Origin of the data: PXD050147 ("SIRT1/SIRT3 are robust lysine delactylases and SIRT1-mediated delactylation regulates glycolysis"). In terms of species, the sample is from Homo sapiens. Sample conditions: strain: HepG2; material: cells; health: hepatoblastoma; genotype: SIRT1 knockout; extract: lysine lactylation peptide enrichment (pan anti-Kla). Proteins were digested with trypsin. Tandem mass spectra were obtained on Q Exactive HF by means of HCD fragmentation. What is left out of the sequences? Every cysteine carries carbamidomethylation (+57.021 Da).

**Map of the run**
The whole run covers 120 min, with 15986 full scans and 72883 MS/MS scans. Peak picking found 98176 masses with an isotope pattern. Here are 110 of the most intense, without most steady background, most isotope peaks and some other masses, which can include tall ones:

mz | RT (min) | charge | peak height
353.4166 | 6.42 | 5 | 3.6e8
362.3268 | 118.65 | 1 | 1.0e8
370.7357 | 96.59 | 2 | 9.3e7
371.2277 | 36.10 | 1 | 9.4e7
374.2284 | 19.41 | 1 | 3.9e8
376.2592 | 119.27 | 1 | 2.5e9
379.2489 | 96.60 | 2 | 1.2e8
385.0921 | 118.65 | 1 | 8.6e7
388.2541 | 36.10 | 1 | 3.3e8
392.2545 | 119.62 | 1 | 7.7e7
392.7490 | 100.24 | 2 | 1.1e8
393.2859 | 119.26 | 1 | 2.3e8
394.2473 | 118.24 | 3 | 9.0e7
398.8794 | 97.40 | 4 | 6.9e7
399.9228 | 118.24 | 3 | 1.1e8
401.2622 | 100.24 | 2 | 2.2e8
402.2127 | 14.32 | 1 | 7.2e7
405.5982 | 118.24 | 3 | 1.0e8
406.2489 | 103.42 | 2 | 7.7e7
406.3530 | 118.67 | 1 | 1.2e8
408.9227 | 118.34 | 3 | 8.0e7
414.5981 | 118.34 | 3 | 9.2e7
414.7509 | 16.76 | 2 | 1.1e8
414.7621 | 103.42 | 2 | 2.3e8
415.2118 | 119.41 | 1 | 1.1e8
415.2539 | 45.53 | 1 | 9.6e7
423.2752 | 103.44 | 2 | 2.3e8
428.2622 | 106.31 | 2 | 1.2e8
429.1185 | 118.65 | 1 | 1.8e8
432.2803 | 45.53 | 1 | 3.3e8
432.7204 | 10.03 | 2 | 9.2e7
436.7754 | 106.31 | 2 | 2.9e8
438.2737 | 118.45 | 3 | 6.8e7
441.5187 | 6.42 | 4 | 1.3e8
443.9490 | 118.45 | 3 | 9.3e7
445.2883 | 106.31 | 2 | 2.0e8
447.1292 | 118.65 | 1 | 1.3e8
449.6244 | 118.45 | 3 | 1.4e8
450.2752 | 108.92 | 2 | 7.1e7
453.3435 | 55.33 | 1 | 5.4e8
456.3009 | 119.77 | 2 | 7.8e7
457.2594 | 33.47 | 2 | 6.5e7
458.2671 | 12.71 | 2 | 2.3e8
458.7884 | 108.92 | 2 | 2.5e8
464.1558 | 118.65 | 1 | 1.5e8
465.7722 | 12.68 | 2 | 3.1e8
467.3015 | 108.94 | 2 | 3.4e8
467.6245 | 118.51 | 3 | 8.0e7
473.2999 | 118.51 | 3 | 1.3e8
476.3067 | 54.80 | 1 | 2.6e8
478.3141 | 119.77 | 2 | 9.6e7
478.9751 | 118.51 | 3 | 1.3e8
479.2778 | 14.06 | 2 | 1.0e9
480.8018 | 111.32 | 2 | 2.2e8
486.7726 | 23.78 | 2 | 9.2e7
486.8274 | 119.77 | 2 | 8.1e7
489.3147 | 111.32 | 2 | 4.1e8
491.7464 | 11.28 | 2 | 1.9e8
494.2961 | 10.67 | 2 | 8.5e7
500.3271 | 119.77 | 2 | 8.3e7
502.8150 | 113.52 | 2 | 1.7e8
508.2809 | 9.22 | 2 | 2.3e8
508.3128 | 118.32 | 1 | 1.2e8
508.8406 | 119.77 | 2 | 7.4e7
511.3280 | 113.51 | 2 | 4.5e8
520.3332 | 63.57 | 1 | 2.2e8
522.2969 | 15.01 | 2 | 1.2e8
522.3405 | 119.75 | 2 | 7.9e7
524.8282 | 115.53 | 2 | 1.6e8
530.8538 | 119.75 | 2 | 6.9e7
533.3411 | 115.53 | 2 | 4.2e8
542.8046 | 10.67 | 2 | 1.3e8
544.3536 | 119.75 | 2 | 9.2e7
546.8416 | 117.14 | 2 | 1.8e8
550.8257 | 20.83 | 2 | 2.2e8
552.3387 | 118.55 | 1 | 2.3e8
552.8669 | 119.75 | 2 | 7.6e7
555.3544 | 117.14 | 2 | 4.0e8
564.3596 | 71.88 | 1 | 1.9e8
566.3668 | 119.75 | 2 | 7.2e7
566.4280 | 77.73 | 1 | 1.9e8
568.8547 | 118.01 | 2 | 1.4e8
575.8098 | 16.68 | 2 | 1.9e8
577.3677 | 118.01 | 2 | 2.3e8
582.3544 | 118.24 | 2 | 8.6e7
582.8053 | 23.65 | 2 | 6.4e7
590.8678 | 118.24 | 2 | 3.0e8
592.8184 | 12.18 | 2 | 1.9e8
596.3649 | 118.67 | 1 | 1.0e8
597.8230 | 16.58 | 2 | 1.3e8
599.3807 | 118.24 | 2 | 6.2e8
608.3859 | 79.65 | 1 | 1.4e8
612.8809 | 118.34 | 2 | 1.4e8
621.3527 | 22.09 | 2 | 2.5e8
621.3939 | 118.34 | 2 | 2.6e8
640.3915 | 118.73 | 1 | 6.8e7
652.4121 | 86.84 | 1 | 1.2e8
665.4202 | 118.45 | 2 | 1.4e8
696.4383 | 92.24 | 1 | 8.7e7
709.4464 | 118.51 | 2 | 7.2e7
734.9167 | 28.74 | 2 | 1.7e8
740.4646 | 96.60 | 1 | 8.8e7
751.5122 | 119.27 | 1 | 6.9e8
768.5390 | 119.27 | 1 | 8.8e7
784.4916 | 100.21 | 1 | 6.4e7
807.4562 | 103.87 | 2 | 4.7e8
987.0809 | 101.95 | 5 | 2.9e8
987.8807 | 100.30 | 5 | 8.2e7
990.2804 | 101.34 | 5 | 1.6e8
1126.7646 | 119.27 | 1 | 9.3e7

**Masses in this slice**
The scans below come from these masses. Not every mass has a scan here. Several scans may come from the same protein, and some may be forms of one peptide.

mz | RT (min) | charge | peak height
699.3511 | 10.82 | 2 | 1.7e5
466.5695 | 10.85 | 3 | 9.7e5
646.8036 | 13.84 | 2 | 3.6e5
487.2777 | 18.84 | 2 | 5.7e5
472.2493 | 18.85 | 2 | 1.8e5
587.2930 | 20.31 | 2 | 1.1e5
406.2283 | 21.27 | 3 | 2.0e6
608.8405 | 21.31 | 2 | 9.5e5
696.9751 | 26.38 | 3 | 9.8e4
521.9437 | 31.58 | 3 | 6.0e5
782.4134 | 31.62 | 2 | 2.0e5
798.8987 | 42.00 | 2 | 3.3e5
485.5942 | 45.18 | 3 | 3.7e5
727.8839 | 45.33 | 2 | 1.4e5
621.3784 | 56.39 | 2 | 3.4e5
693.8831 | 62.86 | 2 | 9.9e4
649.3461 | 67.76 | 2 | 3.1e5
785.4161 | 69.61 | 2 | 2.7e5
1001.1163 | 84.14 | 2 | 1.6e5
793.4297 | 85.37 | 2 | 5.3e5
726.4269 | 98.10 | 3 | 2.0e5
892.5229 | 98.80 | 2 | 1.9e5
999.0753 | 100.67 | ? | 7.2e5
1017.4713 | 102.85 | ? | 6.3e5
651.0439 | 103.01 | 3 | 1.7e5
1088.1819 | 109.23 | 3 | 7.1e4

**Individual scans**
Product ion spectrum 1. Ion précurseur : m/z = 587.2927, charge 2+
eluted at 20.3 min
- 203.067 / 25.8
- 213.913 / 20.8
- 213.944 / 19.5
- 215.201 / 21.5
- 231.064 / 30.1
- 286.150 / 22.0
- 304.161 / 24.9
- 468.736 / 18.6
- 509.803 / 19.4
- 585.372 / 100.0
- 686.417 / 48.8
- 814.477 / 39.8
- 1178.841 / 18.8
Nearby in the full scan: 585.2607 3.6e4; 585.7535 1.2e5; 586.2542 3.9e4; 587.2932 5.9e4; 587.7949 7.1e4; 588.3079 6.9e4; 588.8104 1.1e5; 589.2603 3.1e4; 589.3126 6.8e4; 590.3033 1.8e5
Labelled peaks:
y4: 585.372
y5 +T: 686.417
y7 +GA: 814.477
b2 +DD: 231.064
a2: 203.067
Proposed peptide: DDEGATPIK(lac)R (prob. 0.40)
Source protein: Ubiquitin carboxyl-terminal hydrolase 34 (USP34, Q70CQ2), if the peptide is right

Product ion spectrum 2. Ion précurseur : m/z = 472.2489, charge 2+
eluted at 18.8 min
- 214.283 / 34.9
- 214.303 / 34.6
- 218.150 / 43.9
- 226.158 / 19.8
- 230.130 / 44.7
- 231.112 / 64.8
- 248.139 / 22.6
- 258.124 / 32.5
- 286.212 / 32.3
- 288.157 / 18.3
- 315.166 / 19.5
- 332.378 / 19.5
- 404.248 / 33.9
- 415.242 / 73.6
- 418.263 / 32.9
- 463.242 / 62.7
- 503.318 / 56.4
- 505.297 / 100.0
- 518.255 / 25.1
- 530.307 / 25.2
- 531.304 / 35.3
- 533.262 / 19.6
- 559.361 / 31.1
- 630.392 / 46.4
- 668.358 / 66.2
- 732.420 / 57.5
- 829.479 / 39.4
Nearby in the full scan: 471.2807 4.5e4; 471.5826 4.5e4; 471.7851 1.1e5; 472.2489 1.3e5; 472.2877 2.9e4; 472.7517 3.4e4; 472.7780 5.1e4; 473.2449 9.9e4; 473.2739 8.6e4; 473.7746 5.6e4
Labelled peaks:
y2 +AK: 218.150
y3 +K(lac): 418.263
y4 +S: 505.297
y5 +Y: 668.358
b2-H2O: 258.124
a2: 248.139
p-H2O(2+): 463.242
Proposed peptide: QFYSK(lac)AK (prob. 0.90)
Source protein: N-terminal Xaa-Pro-Lys N-methyltransferase 1 (NTMT1, Q9BV86)

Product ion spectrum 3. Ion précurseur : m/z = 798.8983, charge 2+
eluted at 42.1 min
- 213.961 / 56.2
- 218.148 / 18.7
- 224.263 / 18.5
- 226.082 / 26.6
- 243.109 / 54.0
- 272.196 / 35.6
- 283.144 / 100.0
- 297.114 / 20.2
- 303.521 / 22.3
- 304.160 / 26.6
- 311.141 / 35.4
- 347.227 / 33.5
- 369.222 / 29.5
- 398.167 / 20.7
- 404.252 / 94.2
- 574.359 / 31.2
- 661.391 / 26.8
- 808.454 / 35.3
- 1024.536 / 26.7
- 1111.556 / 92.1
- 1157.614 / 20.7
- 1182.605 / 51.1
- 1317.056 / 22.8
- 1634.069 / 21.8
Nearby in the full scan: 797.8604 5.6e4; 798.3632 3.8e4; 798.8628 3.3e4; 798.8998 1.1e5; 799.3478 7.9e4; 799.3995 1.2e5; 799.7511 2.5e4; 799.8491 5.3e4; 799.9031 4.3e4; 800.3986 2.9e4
Labelled peaks:
y2 +K(lac)K: 347.227
y3 +G: 404.252
y5 +GI: 574.359
y6 +S: 661.391
y7 +F: 808.454
y9 +DT: 1024.536
y11 +AS: 1182.605
b4-NH3: 398.167
internal NQ: 243.109
Proposed peptide: TANQASDTFSGIGK(lac)K (prob. 0.70); TANQASDTFSGIGKK(lac) (prob. 0.05)
Source protein: Adipogenesis regulatory factor (ADIRF, Q15847), if the peptide is right

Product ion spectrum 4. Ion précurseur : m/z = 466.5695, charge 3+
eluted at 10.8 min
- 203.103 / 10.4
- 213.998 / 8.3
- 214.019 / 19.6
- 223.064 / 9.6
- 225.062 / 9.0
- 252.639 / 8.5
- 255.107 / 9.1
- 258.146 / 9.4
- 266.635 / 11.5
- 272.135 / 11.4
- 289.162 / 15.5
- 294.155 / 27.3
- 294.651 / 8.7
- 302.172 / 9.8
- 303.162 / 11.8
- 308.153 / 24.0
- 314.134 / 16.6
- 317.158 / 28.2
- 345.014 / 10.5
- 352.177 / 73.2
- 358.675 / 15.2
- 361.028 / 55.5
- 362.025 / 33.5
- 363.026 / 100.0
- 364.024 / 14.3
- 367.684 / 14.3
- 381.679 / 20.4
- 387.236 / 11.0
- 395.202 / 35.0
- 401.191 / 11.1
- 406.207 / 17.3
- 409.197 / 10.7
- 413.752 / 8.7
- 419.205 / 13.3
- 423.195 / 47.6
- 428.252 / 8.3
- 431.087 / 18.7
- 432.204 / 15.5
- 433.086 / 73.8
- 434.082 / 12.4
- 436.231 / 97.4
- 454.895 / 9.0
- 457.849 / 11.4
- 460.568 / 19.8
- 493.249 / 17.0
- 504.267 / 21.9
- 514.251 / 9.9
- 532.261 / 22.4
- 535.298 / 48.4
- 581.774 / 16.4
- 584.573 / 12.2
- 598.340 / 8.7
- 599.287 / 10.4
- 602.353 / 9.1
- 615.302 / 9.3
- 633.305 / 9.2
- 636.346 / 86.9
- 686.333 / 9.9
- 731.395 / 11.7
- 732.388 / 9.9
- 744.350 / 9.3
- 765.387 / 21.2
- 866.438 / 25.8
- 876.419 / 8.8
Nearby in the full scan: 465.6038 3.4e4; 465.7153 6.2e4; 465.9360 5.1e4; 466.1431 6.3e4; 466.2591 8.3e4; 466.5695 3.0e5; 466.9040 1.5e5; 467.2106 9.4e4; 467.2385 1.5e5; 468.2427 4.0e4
Labelled peaks:
y2 +NR: 289.162
y3 +F: 436.231
y4 +V: 535.298
y5 +T: 636.346
y6 +E: 765.387
y7 +T: 866.438
y10(2+) +GHH: 599.287
b2 +K(lac)G: 258.146
b3 +H: 395.202
b4 +H: 532.261
b4(2+): 266.635
b5 +T: 633.305
b5(2+): 317.158
b6(2+) +E: 381.679
b7(2+) +T: 432.204
y2-NH3: 272.135
y3-NH3: 419.205
y8-H2O(2+): 493.249
b4-H2O: 514.251
b5-H2O: 615.302
b5-H2O(2+): 308.153
b6-H2O: 744.350
b7-H2O(2+): 423.195
a4: 504.267
p-H2O(3+): 460.568
Proposed peptide: K(lac)GHHTETVFNR (prob. 0.90)
Source protein: Chromodomain-helicase-DNA-binding protein 8 (CHD8, Q9HCK8)

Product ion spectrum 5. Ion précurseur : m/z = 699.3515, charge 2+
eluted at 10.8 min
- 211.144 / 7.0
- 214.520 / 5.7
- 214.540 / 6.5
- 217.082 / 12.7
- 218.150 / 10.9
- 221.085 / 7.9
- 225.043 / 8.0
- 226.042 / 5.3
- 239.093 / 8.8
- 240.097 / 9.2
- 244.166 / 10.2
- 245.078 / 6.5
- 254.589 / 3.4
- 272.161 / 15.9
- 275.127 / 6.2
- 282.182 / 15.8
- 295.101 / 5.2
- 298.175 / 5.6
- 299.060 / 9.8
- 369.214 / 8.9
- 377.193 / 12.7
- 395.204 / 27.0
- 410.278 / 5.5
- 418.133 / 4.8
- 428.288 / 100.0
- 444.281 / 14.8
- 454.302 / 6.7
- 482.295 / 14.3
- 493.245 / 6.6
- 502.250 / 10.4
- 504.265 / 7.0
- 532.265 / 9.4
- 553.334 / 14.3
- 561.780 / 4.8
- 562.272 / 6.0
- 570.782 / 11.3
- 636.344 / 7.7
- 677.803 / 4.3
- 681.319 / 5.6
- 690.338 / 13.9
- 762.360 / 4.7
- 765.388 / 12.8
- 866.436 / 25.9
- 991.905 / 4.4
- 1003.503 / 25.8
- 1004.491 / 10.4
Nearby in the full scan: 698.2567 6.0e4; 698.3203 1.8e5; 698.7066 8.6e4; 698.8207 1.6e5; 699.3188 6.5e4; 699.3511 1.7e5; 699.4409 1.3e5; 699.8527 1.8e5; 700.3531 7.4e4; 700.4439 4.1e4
The same neutral mass as scan 4, at another charge and at about the same time. Shared peaks include that scan's b3, b4, y5, y6 and y7.
Labelled peaks:
y5: 636.344
y6 +E: 765.388
y7 +T: 866.436
y8 +H: 1003.503
y8(2+): 502.250
y9(2+) +H: 570.782
b3 +K(lac)GH: 395.204
b4 +H: 532.265
b6 +TE: 762.360
y8-H2O(2+): 493.245
y9-H2O(2+): 561.780
y9-NH3(2+): 562.272
b3-H2O: 377.193
a4: 504.265
p-H2O(2+): 690.338
Proposed peptide: K(lac)GHHTETVFNR (prob. 0.90)
Source protein: Chromodomain-helicase-DNA-binding protein 8 (CHD8, Q9HCK8)

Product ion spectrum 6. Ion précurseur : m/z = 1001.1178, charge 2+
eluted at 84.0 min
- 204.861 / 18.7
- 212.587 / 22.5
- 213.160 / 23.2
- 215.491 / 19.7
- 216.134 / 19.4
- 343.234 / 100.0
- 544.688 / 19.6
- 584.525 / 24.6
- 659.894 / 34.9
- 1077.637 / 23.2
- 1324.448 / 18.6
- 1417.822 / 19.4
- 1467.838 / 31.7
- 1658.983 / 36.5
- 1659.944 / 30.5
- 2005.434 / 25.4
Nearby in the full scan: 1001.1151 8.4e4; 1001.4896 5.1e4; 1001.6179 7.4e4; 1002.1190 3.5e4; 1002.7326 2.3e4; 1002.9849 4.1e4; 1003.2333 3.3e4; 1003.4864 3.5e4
Labelled peaks:
y3 +PVK: 343.234
b2 +IV: 213.160
b9: 1077.637
b11(2+) +QL: 659.894
b14 +VLQ: 1658.983
Proposed peptide: IVQPSRPVK(lac)QLVLQPVK (prob. 0.35)
Source protein: Chromodomain-helicase-DNA-binding protein 8 (CHD8, Q9HCK8), if the peptide is right

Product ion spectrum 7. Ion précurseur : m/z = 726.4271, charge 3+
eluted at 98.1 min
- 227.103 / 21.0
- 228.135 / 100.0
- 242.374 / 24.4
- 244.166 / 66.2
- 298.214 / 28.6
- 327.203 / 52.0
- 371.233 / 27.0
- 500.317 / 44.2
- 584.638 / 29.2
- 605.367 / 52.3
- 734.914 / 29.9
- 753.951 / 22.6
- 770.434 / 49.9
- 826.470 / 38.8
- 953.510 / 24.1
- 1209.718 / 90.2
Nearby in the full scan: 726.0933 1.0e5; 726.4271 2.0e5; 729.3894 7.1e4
Labelled peaks:
y2 +PK: 244.166
y5 +GAK: 500.317
y11: 1209.718
y11(2+): 605.367
y15(2+): 826.470
b3 +VVV: 298.214
internal EP: 227.103
internal VQ: 228.135
internal VVQ: 327.203
Proposed peptide: VVVQVLAEEPEAVLK(lac)GAKPK at M+1 (prob. 0.35)
Source protein: Fatty acid synthase (FASN, P49327), if the peptide is right

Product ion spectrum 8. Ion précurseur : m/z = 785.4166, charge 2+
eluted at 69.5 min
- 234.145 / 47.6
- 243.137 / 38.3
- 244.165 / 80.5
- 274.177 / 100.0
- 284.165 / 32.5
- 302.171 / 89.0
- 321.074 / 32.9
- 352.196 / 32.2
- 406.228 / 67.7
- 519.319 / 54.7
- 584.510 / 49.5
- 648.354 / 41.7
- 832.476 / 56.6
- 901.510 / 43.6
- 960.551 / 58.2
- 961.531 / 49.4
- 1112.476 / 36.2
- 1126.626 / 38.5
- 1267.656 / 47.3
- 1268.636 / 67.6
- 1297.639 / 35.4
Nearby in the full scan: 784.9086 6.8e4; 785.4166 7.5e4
Labelled peaks:
y2 +SK: 234.145
y4 +TA: 406.228
y5 +I: 519.319
y6 +E: 648.354
y8 +LA: 832.476
y10 +GA: 960.551
y13 +GSY: 1267.656
b2 +K(lac)T: 302.171
b2-H2O: 284.165
a2: 274.177
internal EI: 243.137
Proposed peptide: K(lac)TGSYGALAEITASK at M+1 (prob. 0.90)
Source protein: Protein phosphatase 1 regulatory subunit 12A (PPP1R12A, O14974)

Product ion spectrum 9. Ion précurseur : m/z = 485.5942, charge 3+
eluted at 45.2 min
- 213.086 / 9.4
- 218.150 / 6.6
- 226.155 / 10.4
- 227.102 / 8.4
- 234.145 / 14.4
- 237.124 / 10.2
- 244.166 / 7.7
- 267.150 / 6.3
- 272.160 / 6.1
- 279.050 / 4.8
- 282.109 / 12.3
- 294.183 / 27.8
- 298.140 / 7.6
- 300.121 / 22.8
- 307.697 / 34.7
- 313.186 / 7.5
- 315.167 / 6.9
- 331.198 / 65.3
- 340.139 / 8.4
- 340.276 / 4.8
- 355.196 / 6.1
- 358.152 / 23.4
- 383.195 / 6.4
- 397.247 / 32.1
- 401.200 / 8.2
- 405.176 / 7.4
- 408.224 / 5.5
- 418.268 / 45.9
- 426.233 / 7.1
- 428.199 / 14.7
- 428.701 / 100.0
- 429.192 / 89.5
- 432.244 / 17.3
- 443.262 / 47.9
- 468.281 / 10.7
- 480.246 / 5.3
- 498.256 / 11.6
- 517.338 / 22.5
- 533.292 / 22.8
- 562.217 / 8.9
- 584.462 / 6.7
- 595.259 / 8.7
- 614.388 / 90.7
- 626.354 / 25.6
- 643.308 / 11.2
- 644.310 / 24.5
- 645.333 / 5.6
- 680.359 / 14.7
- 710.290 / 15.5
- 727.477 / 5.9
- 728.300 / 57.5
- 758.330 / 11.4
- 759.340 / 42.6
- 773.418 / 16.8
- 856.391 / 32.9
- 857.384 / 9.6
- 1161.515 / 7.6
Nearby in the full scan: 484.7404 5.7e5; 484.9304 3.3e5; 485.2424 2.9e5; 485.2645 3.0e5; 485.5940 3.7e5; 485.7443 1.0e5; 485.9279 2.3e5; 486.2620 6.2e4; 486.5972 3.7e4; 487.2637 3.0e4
Labelled peaks:
y2 +AK: 218.150
y3 +K(lac): 418.268
y4 +V: 517.338
y5 +P: 614.388
y5(2+): 307.697
y6 +L: 727.477
b3 +HGY: 358.152
b4 +A: 429.192
b7 +PSD: 728.300
b3-H2O: 340.139
b6-H2O: 595.259
b6-H2O(2+): 298.140
b7-H2O: 710.290
internal PSD-H2O: 282.109
internal PSD: 300.121
internal PVK(lac): 397.247
internal PVK(lac)A: 468.281
Proposed peptide: HGYAPSDLPVK(lac)AK (prob. 0.85)
Source protein: General transcription factor 3C polypeptide 5 (GTF3C5, Q9Y5Q8)

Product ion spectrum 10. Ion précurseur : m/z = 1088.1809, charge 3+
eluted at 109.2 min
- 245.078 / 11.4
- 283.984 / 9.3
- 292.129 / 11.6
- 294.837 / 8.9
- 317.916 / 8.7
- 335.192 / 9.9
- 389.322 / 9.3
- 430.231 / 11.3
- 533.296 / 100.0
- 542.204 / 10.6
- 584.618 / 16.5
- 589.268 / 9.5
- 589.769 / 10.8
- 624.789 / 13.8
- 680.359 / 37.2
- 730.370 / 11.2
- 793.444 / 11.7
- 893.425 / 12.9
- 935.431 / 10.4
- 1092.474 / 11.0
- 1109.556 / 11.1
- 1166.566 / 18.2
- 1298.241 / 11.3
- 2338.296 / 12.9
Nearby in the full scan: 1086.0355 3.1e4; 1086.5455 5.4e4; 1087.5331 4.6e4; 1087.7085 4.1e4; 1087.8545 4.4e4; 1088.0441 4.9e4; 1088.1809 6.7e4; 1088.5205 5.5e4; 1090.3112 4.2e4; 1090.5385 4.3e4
Labelled peaks:
y3 +TSK: 335.192
y5 +PT: 533.296
y6 +F: 680.359
y7 +I: 793.444
y10 +EED: 1166.566
b6: 730.370
b7 +Y: 893.425
b9-NH3: 1092.474
internal DE: 245.078
Proposed peptide: NVTTK(lac)NYSEVIEVDESDVEEDIFPTTSK at M+2 (prob. 0.40)
Source protein: Double-strand break repair protein MRE11 (MRE11, P49959), if the peptide is right

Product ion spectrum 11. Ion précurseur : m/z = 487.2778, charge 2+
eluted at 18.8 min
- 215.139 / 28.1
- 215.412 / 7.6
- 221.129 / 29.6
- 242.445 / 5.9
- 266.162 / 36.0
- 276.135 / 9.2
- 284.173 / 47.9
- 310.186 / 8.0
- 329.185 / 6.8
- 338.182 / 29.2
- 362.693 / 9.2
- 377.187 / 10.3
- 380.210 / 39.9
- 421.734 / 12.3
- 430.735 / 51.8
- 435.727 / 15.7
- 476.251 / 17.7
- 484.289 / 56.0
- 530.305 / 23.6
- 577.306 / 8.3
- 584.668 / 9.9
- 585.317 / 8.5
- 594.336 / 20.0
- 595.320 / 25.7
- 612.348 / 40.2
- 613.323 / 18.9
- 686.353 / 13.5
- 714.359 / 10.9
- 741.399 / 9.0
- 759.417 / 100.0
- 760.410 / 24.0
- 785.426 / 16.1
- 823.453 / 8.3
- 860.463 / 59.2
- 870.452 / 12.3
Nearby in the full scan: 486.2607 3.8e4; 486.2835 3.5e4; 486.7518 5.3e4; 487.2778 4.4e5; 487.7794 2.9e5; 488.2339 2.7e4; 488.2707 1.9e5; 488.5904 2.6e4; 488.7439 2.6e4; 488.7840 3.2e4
Labelled peaks:
y2 +HK: 284.173
y3 +K(lac): 484.289
y4 +Q: 612.348
y5 +F: 759.417
y5(2+): 380.210
y6 +T: 860.463
y6(2+): 430.735
b2 +LT: 215.139
y2-H2O: 266.162
y4-H2O: 594.336
y4-NH3: 595.320
y6-H2O(2+): 421.734
internal FQ: 276.135
internal K(lac)H-CO: 310.186
internal QK(lac): 329.185
internal K(lac)H: 338.182
internal FQK(lac): 476.251
Proposed peptide: LTFQK(lac)HK (prob. 0.90)
Source protein: Chromodomain-helicase-DNA-binding protein 8 (CHD8, Q9HCK8)

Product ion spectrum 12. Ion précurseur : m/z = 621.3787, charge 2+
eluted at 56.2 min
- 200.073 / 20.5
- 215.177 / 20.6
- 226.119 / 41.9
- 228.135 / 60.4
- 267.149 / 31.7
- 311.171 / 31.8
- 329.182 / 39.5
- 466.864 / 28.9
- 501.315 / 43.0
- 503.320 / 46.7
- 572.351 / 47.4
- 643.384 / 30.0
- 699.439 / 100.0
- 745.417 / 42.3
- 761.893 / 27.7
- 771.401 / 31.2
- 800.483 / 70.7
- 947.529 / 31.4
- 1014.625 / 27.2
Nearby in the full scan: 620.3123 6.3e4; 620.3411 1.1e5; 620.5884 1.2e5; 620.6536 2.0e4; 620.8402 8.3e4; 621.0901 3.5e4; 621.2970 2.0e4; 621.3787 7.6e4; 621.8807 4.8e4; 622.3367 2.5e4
Labelled peaks:
y4: 503.320
y6 +PV: 699.439
y7 +T: 800.483
y9 +TI: 1014.625
b2 +LN: 228.135
b3 +T: 329.182
b3-H2O: 311.171
Proposed peptide: LNTITPVVGK(lac)K (prob. 0.80); LNTITPVVGKK(lac) (prob. 0.05)
Source protein: Chromodomain-helicase-DNA-binding protein 8 (CHD8, Q9HCK8)

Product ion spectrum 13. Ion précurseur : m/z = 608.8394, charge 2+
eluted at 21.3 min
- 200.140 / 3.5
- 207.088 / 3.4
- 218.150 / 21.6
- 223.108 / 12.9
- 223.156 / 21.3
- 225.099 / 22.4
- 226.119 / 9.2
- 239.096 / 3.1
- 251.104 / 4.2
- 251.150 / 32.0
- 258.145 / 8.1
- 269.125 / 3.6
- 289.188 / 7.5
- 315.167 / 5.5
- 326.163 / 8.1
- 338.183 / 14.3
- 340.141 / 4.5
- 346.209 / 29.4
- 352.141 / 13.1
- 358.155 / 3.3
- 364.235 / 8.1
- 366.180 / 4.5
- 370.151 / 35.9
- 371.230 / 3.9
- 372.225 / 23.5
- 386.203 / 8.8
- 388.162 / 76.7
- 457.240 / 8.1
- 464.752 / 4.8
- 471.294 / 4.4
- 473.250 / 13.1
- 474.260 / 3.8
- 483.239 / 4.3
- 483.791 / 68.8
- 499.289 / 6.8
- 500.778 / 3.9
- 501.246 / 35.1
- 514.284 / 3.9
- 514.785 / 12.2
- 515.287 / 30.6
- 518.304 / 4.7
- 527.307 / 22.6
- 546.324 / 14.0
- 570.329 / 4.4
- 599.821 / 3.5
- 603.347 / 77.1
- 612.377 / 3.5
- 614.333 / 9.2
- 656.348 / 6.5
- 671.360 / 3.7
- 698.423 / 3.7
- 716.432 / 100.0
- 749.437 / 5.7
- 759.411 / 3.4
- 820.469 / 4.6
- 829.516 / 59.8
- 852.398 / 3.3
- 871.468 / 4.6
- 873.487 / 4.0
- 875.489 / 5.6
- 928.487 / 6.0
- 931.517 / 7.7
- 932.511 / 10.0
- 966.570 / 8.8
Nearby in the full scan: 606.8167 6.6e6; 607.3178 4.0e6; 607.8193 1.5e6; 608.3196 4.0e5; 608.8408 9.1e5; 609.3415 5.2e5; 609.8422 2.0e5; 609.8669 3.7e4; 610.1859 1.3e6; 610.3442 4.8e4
Labelled peaks:
y2 +AK: 218.150
y3 +A: 289.188
y4 +G: 346.209
y5 +K(lac): 546.324
y6 +G: 603.347
y7 +I: 716.432
y8 +L: 829.516
y9 +H: 966.570
y9(2+): 483.791
y10(2+) +S: 527.307
b2 +YS: 251.104
b3 +H: 388.162
b4 +L: 501.246
b5 +I: 614.333
b7 +GK(lac): 871.468
b8 +G: 928.487
b8(2+): 464.752
y2-H2O: 200.140
y10-H2O(2+): 518.304
b3-H2O: 370.151
b4-H2O: 483.239
a2: 223.108
a4: 473.250
internal SH-H2O: 207.088
internal HL-CO: 223.156
internal SH: 225.099
internal HL: 251.150
internal GK(lac): 258.145
internal GK(lac)G: 315.167
internal SHL: 338.183
internal HLI: 364.235
internal IGK(lac): 371.230
internal GK(lac)GA: 386.203
Proposed peptide: YSHLIGK(lac)GAAK (prob. 0.90)
Source protein: Sperm-associated antigen 7 (SPAG7, O75391)

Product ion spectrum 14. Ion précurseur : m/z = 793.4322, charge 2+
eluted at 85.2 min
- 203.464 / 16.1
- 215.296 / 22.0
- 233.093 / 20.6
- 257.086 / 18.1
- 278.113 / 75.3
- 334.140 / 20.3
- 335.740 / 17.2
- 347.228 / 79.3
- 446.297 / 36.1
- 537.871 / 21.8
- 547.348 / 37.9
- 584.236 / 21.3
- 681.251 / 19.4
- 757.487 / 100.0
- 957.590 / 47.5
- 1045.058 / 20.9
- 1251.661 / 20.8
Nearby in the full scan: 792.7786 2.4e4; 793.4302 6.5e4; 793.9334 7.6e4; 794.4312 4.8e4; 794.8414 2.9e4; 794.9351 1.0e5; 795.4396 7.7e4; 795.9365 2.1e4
Labelled peaks:
y2 +K(lac)K: 347.228
y3 +V: 446.297
y4 +T: 547.348
y6 +PI: 757.487
y8 +SL: 957.590
b3-H2O: 334.140
internal YN: 278.113
Proposed peptide: STYNYSLPITVK(lac)K (prob. 0.35)
Source protein: General transcription factor 3C polypeptide 5 (GTF3C5, Q9Y5Q8), if the peptide is right

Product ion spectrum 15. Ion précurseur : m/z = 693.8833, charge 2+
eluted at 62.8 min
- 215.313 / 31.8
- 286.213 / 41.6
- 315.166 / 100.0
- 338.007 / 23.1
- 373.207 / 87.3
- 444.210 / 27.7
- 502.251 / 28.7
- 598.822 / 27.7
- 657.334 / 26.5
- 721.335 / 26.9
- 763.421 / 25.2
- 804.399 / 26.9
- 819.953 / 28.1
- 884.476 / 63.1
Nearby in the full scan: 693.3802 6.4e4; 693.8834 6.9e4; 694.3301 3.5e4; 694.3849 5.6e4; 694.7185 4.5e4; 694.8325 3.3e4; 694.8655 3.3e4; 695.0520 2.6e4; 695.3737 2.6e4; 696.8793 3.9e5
Labelled peaks:
y3 +PEK: 373.207
y4 +E: 502.251
b2 +NK(lac): 315.166
b3 +E: 444.210
Proposed peptide: NK(lac)ETLIIEPEK at M+1 (prob. 0.40)
Source protein: Protein phosphatase 1 regulatory subunit 12A (PPP1R12A, O14974), if the peptide is right

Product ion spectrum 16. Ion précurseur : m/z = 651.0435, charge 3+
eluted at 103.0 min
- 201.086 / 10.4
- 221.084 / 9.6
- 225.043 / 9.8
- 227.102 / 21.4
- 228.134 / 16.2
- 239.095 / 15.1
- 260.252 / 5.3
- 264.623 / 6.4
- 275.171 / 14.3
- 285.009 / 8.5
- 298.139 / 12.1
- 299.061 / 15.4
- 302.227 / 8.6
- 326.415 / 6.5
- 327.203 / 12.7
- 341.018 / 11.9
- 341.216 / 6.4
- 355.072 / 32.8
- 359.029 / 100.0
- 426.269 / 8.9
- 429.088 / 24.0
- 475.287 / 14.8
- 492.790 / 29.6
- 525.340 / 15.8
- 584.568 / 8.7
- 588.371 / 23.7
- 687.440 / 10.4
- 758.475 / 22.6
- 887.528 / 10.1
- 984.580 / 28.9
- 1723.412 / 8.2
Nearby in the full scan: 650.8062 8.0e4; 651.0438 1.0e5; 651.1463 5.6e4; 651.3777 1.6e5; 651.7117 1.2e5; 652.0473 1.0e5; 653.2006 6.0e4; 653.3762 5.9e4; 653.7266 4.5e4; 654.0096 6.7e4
Labelled peaks:
y3 +GAK: 275.171
y4 +K(lac): 475.287
y5 +L: 588.371
y6 +V: 687.440
y7 +A: 758.475
y8 +E: 887.528
y9 +P: 984.580
y9(2+): 492.790
b4: 426.269
b5 +V: 525.340
internal PEA: 298.139
internal VVQ: 327.203
internal QVL: 341.216
Proposed peptide: VVVQVLAEEPEAVLK(lac)GAK (prob. 0.90)
Source protein: Fatty acid synthase (FASN, P49327)

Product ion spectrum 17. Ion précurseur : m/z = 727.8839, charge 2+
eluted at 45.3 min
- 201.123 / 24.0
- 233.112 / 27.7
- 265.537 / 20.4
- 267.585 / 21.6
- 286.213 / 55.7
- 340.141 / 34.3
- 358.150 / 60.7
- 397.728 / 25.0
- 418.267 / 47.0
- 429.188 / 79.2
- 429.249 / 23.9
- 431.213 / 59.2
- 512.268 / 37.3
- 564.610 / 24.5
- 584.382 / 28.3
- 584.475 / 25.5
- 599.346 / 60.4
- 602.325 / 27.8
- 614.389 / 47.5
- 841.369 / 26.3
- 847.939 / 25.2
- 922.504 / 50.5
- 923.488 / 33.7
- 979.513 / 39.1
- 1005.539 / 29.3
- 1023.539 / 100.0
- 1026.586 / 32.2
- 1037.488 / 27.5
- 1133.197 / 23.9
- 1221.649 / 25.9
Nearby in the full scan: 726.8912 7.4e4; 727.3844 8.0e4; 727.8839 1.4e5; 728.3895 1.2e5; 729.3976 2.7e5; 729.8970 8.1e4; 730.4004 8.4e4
Labelled peaks:
y3 +K(lac)AK: 418.267
y5 +PV: 614.389
y9: 1026.586
b3 +HGY: 358.150
b4 +A: 429.188
b8: 841.369
b10 +PV: 1037.488
y2-NH3: 201.123
b3-H2O: 340.141
Proposed peptide: HGYAPSDLPVK(lac)AK (prob. 0.35)
Source protein: General transcription factor 3C polypeptide 5 (GTF3C5, Q9Y5Q8), if the peptide is right

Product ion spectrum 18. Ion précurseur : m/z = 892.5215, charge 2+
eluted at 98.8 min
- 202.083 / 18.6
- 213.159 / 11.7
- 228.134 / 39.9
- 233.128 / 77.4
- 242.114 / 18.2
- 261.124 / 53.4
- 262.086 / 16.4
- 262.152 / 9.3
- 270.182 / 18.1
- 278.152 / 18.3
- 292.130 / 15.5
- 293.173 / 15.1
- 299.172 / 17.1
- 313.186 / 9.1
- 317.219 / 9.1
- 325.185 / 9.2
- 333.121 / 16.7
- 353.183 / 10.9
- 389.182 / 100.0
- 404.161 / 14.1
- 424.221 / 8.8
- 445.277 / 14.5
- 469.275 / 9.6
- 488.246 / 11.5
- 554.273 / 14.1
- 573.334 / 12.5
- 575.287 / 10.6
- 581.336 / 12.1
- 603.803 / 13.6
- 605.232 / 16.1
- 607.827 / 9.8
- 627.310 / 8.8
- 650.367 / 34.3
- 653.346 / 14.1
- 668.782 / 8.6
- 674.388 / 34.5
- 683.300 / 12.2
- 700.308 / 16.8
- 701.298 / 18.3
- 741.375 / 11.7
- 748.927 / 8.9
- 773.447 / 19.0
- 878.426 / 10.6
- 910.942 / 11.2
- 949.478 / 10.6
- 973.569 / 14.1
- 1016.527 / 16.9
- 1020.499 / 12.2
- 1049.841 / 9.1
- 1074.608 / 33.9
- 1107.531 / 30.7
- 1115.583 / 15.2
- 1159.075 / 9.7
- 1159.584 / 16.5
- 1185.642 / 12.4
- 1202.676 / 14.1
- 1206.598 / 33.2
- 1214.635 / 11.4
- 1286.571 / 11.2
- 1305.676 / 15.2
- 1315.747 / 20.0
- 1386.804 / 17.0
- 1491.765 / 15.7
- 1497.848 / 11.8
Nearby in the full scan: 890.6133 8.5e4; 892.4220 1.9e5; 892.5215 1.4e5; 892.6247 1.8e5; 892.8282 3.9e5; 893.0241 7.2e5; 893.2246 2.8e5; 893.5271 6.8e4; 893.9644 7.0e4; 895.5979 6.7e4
Labelled peaks:
y3 +GLK: 317.219
y4 +Q: 445.277
y5 +Q: 573.334
y6 +T: 674.388
y7 +V: 773.447
y8 +K(lac): 973.569
y9 +T: 1074.608
y10 +Q: 1202.676
y11 +L: 1315.747
y12 +A: 1386.804
b3 +GLV: 270.182
b5 +QA: 469.275
y10-NH3: 1185.642
y13-NH3: 1497.848
y13-H2O(2+): 748.927
internal VQA: 299.172
internal QAL: 313.186
Proposed peptide: GLVQALQTK(lac)VTQQGLK (prob. 0.75)
Source protein: Fatty acid synthase (FASN, P49327), if the peptide is right

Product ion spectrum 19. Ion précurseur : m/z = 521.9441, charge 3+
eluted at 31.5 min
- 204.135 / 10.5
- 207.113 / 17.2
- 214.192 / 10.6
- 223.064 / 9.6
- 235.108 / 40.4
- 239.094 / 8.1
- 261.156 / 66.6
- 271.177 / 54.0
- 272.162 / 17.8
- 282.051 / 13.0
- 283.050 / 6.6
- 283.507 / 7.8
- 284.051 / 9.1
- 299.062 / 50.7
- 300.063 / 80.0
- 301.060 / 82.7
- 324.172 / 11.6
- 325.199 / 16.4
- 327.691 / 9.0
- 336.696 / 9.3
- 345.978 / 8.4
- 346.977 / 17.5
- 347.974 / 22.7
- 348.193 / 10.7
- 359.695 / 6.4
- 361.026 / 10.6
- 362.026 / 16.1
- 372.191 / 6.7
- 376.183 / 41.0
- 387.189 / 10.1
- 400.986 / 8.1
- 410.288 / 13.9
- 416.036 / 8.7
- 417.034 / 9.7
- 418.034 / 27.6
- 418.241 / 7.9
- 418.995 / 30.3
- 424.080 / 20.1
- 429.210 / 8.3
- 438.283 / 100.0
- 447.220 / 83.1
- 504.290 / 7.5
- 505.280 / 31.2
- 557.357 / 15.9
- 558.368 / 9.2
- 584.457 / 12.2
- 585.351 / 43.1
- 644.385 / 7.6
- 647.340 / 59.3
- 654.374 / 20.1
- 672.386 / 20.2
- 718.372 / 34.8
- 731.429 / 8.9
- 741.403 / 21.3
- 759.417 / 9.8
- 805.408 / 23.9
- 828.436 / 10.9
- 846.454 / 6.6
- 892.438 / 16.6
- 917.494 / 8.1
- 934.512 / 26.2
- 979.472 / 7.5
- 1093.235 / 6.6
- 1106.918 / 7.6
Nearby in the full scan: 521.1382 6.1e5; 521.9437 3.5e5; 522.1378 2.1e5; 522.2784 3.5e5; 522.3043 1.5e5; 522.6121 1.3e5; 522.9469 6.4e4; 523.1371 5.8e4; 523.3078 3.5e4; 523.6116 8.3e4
Labelled peaks:
y2 +GK: 204.135
y3 +G: 261.156
y4 +D: 376.183
y5 +A: 447.220
y6 +K(lac): 647.340
y6(2+): 324.172
y7 +A: 718.372
y7(2+): 359.695
y8 +S: 805.408
y9 +S: 892.438
y10 +S: 979.472
b3 +RPA: 325.199
b4 +L: 438.283
b5 +F: 585.351
b6 +S: 672.386
b6(2+): 336.696
b7 +S: 759.417
b8 +S: 846.454
b9 +A: 917.494
y5-H2O: 429.210
b6-H2O: 654.374
b6-H2O(2+): 327.691
b7-H2O: 741.403
b8-H2O: 828.436
a4: 410.288
a5: 557.357
a6: 644.385
internal FS-CO: 207.113
internal FS: 235.108
internal AK(lac): 272.162
internal LFS: 348.193
internal K(lac)AD: 387.189
Proposed peptide: RPALFSSSAK(lac)ADGGK (prob. 0.90)
Source protein: General transcription factor 3C polypeptide 5 (GTF3C5, Q9Y5Q8)

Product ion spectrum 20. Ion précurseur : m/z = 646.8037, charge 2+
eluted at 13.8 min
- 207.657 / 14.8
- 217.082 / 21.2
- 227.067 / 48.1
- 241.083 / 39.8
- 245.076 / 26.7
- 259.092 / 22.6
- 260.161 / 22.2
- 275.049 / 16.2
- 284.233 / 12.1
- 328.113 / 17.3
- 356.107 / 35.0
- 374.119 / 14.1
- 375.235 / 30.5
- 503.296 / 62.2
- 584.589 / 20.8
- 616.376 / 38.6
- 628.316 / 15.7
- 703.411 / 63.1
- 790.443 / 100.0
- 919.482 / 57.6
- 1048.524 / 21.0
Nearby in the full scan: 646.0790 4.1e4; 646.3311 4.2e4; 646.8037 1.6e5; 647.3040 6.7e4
Labelled peaks:
y2 +K(lac)R: 375.235
y3 +Q: 503.296
y4 +I: 616.376
y5 +S: 703.411
y6 +S: 790.443
y7 +E: 919.482
y8 +E: 1048.524
b2 +ED: 245.076
b3 +E: 374.119
b2-H2O: 227.067
b3-H2O: 356.107
a2: 217.082
internal EE-H2O: 241.083
internal EE: 259.092
Proposed peptide: EDEESSIQK(lac)R (prob. 0.90)
Source protein: Chromodomain-helicase-DNA-binding protein 8 (CHD8, Q9HCK8)

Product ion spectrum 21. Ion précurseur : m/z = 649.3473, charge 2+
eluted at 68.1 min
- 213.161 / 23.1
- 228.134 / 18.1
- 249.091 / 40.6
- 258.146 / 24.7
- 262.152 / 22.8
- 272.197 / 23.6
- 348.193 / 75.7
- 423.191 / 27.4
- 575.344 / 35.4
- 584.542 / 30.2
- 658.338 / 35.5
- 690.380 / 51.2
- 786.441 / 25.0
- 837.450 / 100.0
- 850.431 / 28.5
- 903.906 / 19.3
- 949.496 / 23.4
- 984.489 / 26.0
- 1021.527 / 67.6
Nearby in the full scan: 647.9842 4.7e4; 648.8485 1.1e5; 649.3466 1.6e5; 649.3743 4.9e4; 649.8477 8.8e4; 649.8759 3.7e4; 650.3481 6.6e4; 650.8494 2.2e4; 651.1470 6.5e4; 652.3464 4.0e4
Labelled peaks:
y2 +SR: 262.152
y5 +DK(lac)L: 690.380
y6 +F: 837.450
y7 +M(ox): 984.489
b2 +LV: 213.161
Proposed peptide: LVTM(ox)FDK(lac)LSR (prob. 0.90)
Source protein: Chaperone Ric-8A (RIC8A, Q9NPQ8)

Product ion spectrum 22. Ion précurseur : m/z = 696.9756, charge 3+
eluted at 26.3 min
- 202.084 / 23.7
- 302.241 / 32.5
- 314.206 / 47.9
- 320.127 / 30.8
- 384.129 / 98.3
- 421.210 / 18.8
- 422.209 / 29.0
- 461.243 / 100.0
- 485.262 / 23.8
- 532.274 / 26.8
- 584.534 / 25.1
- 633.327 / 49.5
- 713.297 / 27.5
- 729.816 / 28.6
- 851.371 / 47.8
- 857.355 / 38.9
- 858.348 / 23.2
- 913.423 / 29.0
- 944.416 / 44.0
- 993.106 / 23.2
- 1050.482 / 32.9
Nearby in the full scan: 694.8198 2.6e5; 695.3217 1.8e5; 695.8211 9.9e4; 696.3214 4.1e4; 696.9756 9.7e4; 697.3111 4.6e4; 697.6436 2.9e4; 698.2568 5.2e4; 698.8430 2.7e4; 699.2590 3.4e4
Labelled peaks:
y6: 713.297
y7 +K(lac): 913.423
y8 +H: 1050.482
y12(2+): 729.816
y14(2+) +NE: 851.371
y16(2+) +SV: 944.416
b2 +NS: 202.084
b9-H2O: 858.348
Proposed peptide: NSSVNEGSTYHK(lac)SCSFGR (prob. 0.40)
Source protein: Protein phosphatase 1 regulatory subunit 12A (PPP1R12A, O14974), if the peptide is right

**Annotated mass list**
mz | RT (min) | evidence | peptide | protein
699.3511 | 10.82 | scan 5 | K(lac)GHHTETVFNR | CHD8
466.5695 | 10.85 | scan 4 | K(lac)GHHTETVFNR | CHD8
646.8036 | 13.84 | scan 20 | EDEESSIQK(lac)R | CHD8
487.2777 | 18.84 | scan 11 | LTFQK(lac)HK | CHD8
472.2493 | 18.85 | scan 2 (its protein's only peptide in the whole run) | QFYSK(lac)AK | NTMT1 (rests on one peptide)
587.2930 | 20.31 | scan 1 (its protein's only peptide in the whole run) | DDEGATPIK(lac)R (only a guess) | USP34, if the peptide is right (rests on one peptide)
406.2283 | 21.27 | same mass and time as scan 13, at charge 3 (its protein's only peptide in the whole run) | YSHLIGK(lac)GAAK | SPAG7 (rests on one peptide)
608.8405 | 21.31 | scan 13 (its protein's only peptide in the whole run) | YSHLIGK(lac)GAAK | SPAG7 (rests on one peptide)
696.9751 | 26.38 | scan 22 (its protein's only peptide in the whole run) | NSSVNEGSTYHK(lac)SCSFGR (only a guess) | PPP1R12A, if the peptide is right (rests on one peptide)
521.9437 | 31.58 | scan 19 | RPALFSSSAK(lac)ADGGK | GTF3C5
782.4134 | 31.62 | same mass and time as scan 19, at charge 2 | RPALFSSSAK(lac)ADGGK | GTF3C5
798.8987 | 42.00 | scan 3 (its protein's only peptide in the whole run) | TANQASDTFSGIGK(lac)K (uncertain) | ADIRF, if the peptide is right (rests on one peptide)
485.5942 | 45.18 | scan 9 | HGYAPSDLPVK(lac)AK | GTF3C5
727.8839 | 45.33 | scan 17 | HGYAPSDLPVK(lac)AK (only a guess) | GTF3C5, if the peptide is right
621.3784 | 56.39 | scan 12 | LNTITPVVGK(lac)K (site uncertain) | CHD8
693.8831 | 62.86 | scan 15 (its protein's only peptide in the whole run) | NK(lac)ETLIIEPEK at M+1 (only a guess) | PPP1R12A, if the peptide is right (rests on one peptide)
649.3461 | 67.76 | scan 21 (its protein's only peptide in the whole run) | LVTM(ox)FDK(lac)LSR | RIC8A (rests on one peptide)
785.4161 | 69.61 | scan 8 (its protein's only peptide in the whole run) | K(lac)TGSYGALAEITASK at M+1 | PPP1R12A (rests on one peptide)
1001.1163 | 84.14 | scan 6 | IVQPSRPVK(lac)QLVLQPVK (only a guess) | CHD8, if the peptide is right
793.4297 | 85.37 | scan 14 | STYNYSLPITVK(lac)K (only a guess) | GTF3C5, if the peptide is right
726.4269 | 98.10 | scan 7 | VVVQVLAEEPEAVLK(lac)GAKPK at M+1 (only a guess) | FASN, if the peptide is right
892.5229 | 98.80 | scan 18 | GLVQALQTK(lac)VTQQGLK (uncertain) | FASN, if the peptide is right
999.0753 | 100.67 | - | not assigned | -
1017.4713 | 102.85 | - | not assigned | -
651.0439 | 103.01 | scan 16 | VVVQVLAEEPEAVLK(lac)GAK | FASN
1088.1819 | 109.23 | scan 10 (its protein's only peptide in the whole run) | NVTTK(lac)NYSEVIEVDESDVEEDIFPTTSK at M+2 (only a guess) | MRE11, if the peptide is right (rests on one peptide)

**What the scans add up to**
- Scans 4, 5, 11, 12 and 20: 4 peptides of Chromodomain-helicase-DNA-binding protein 8 (CHD8, Q9HCK8). These scans cover residues 533-543, 565-574, 2263-2269 and 2394-2404 of its 2581 residues. Scan 6 may belong here too.
- Scans 9 and 19: 2 peptides of General transcription factor 3C polypeptide 5 (GTF3C5, Q9Y5Q8). These scans cover residues 329-341 and 463-477 of its 519 residues. Scans 14 and 17 may belong here too.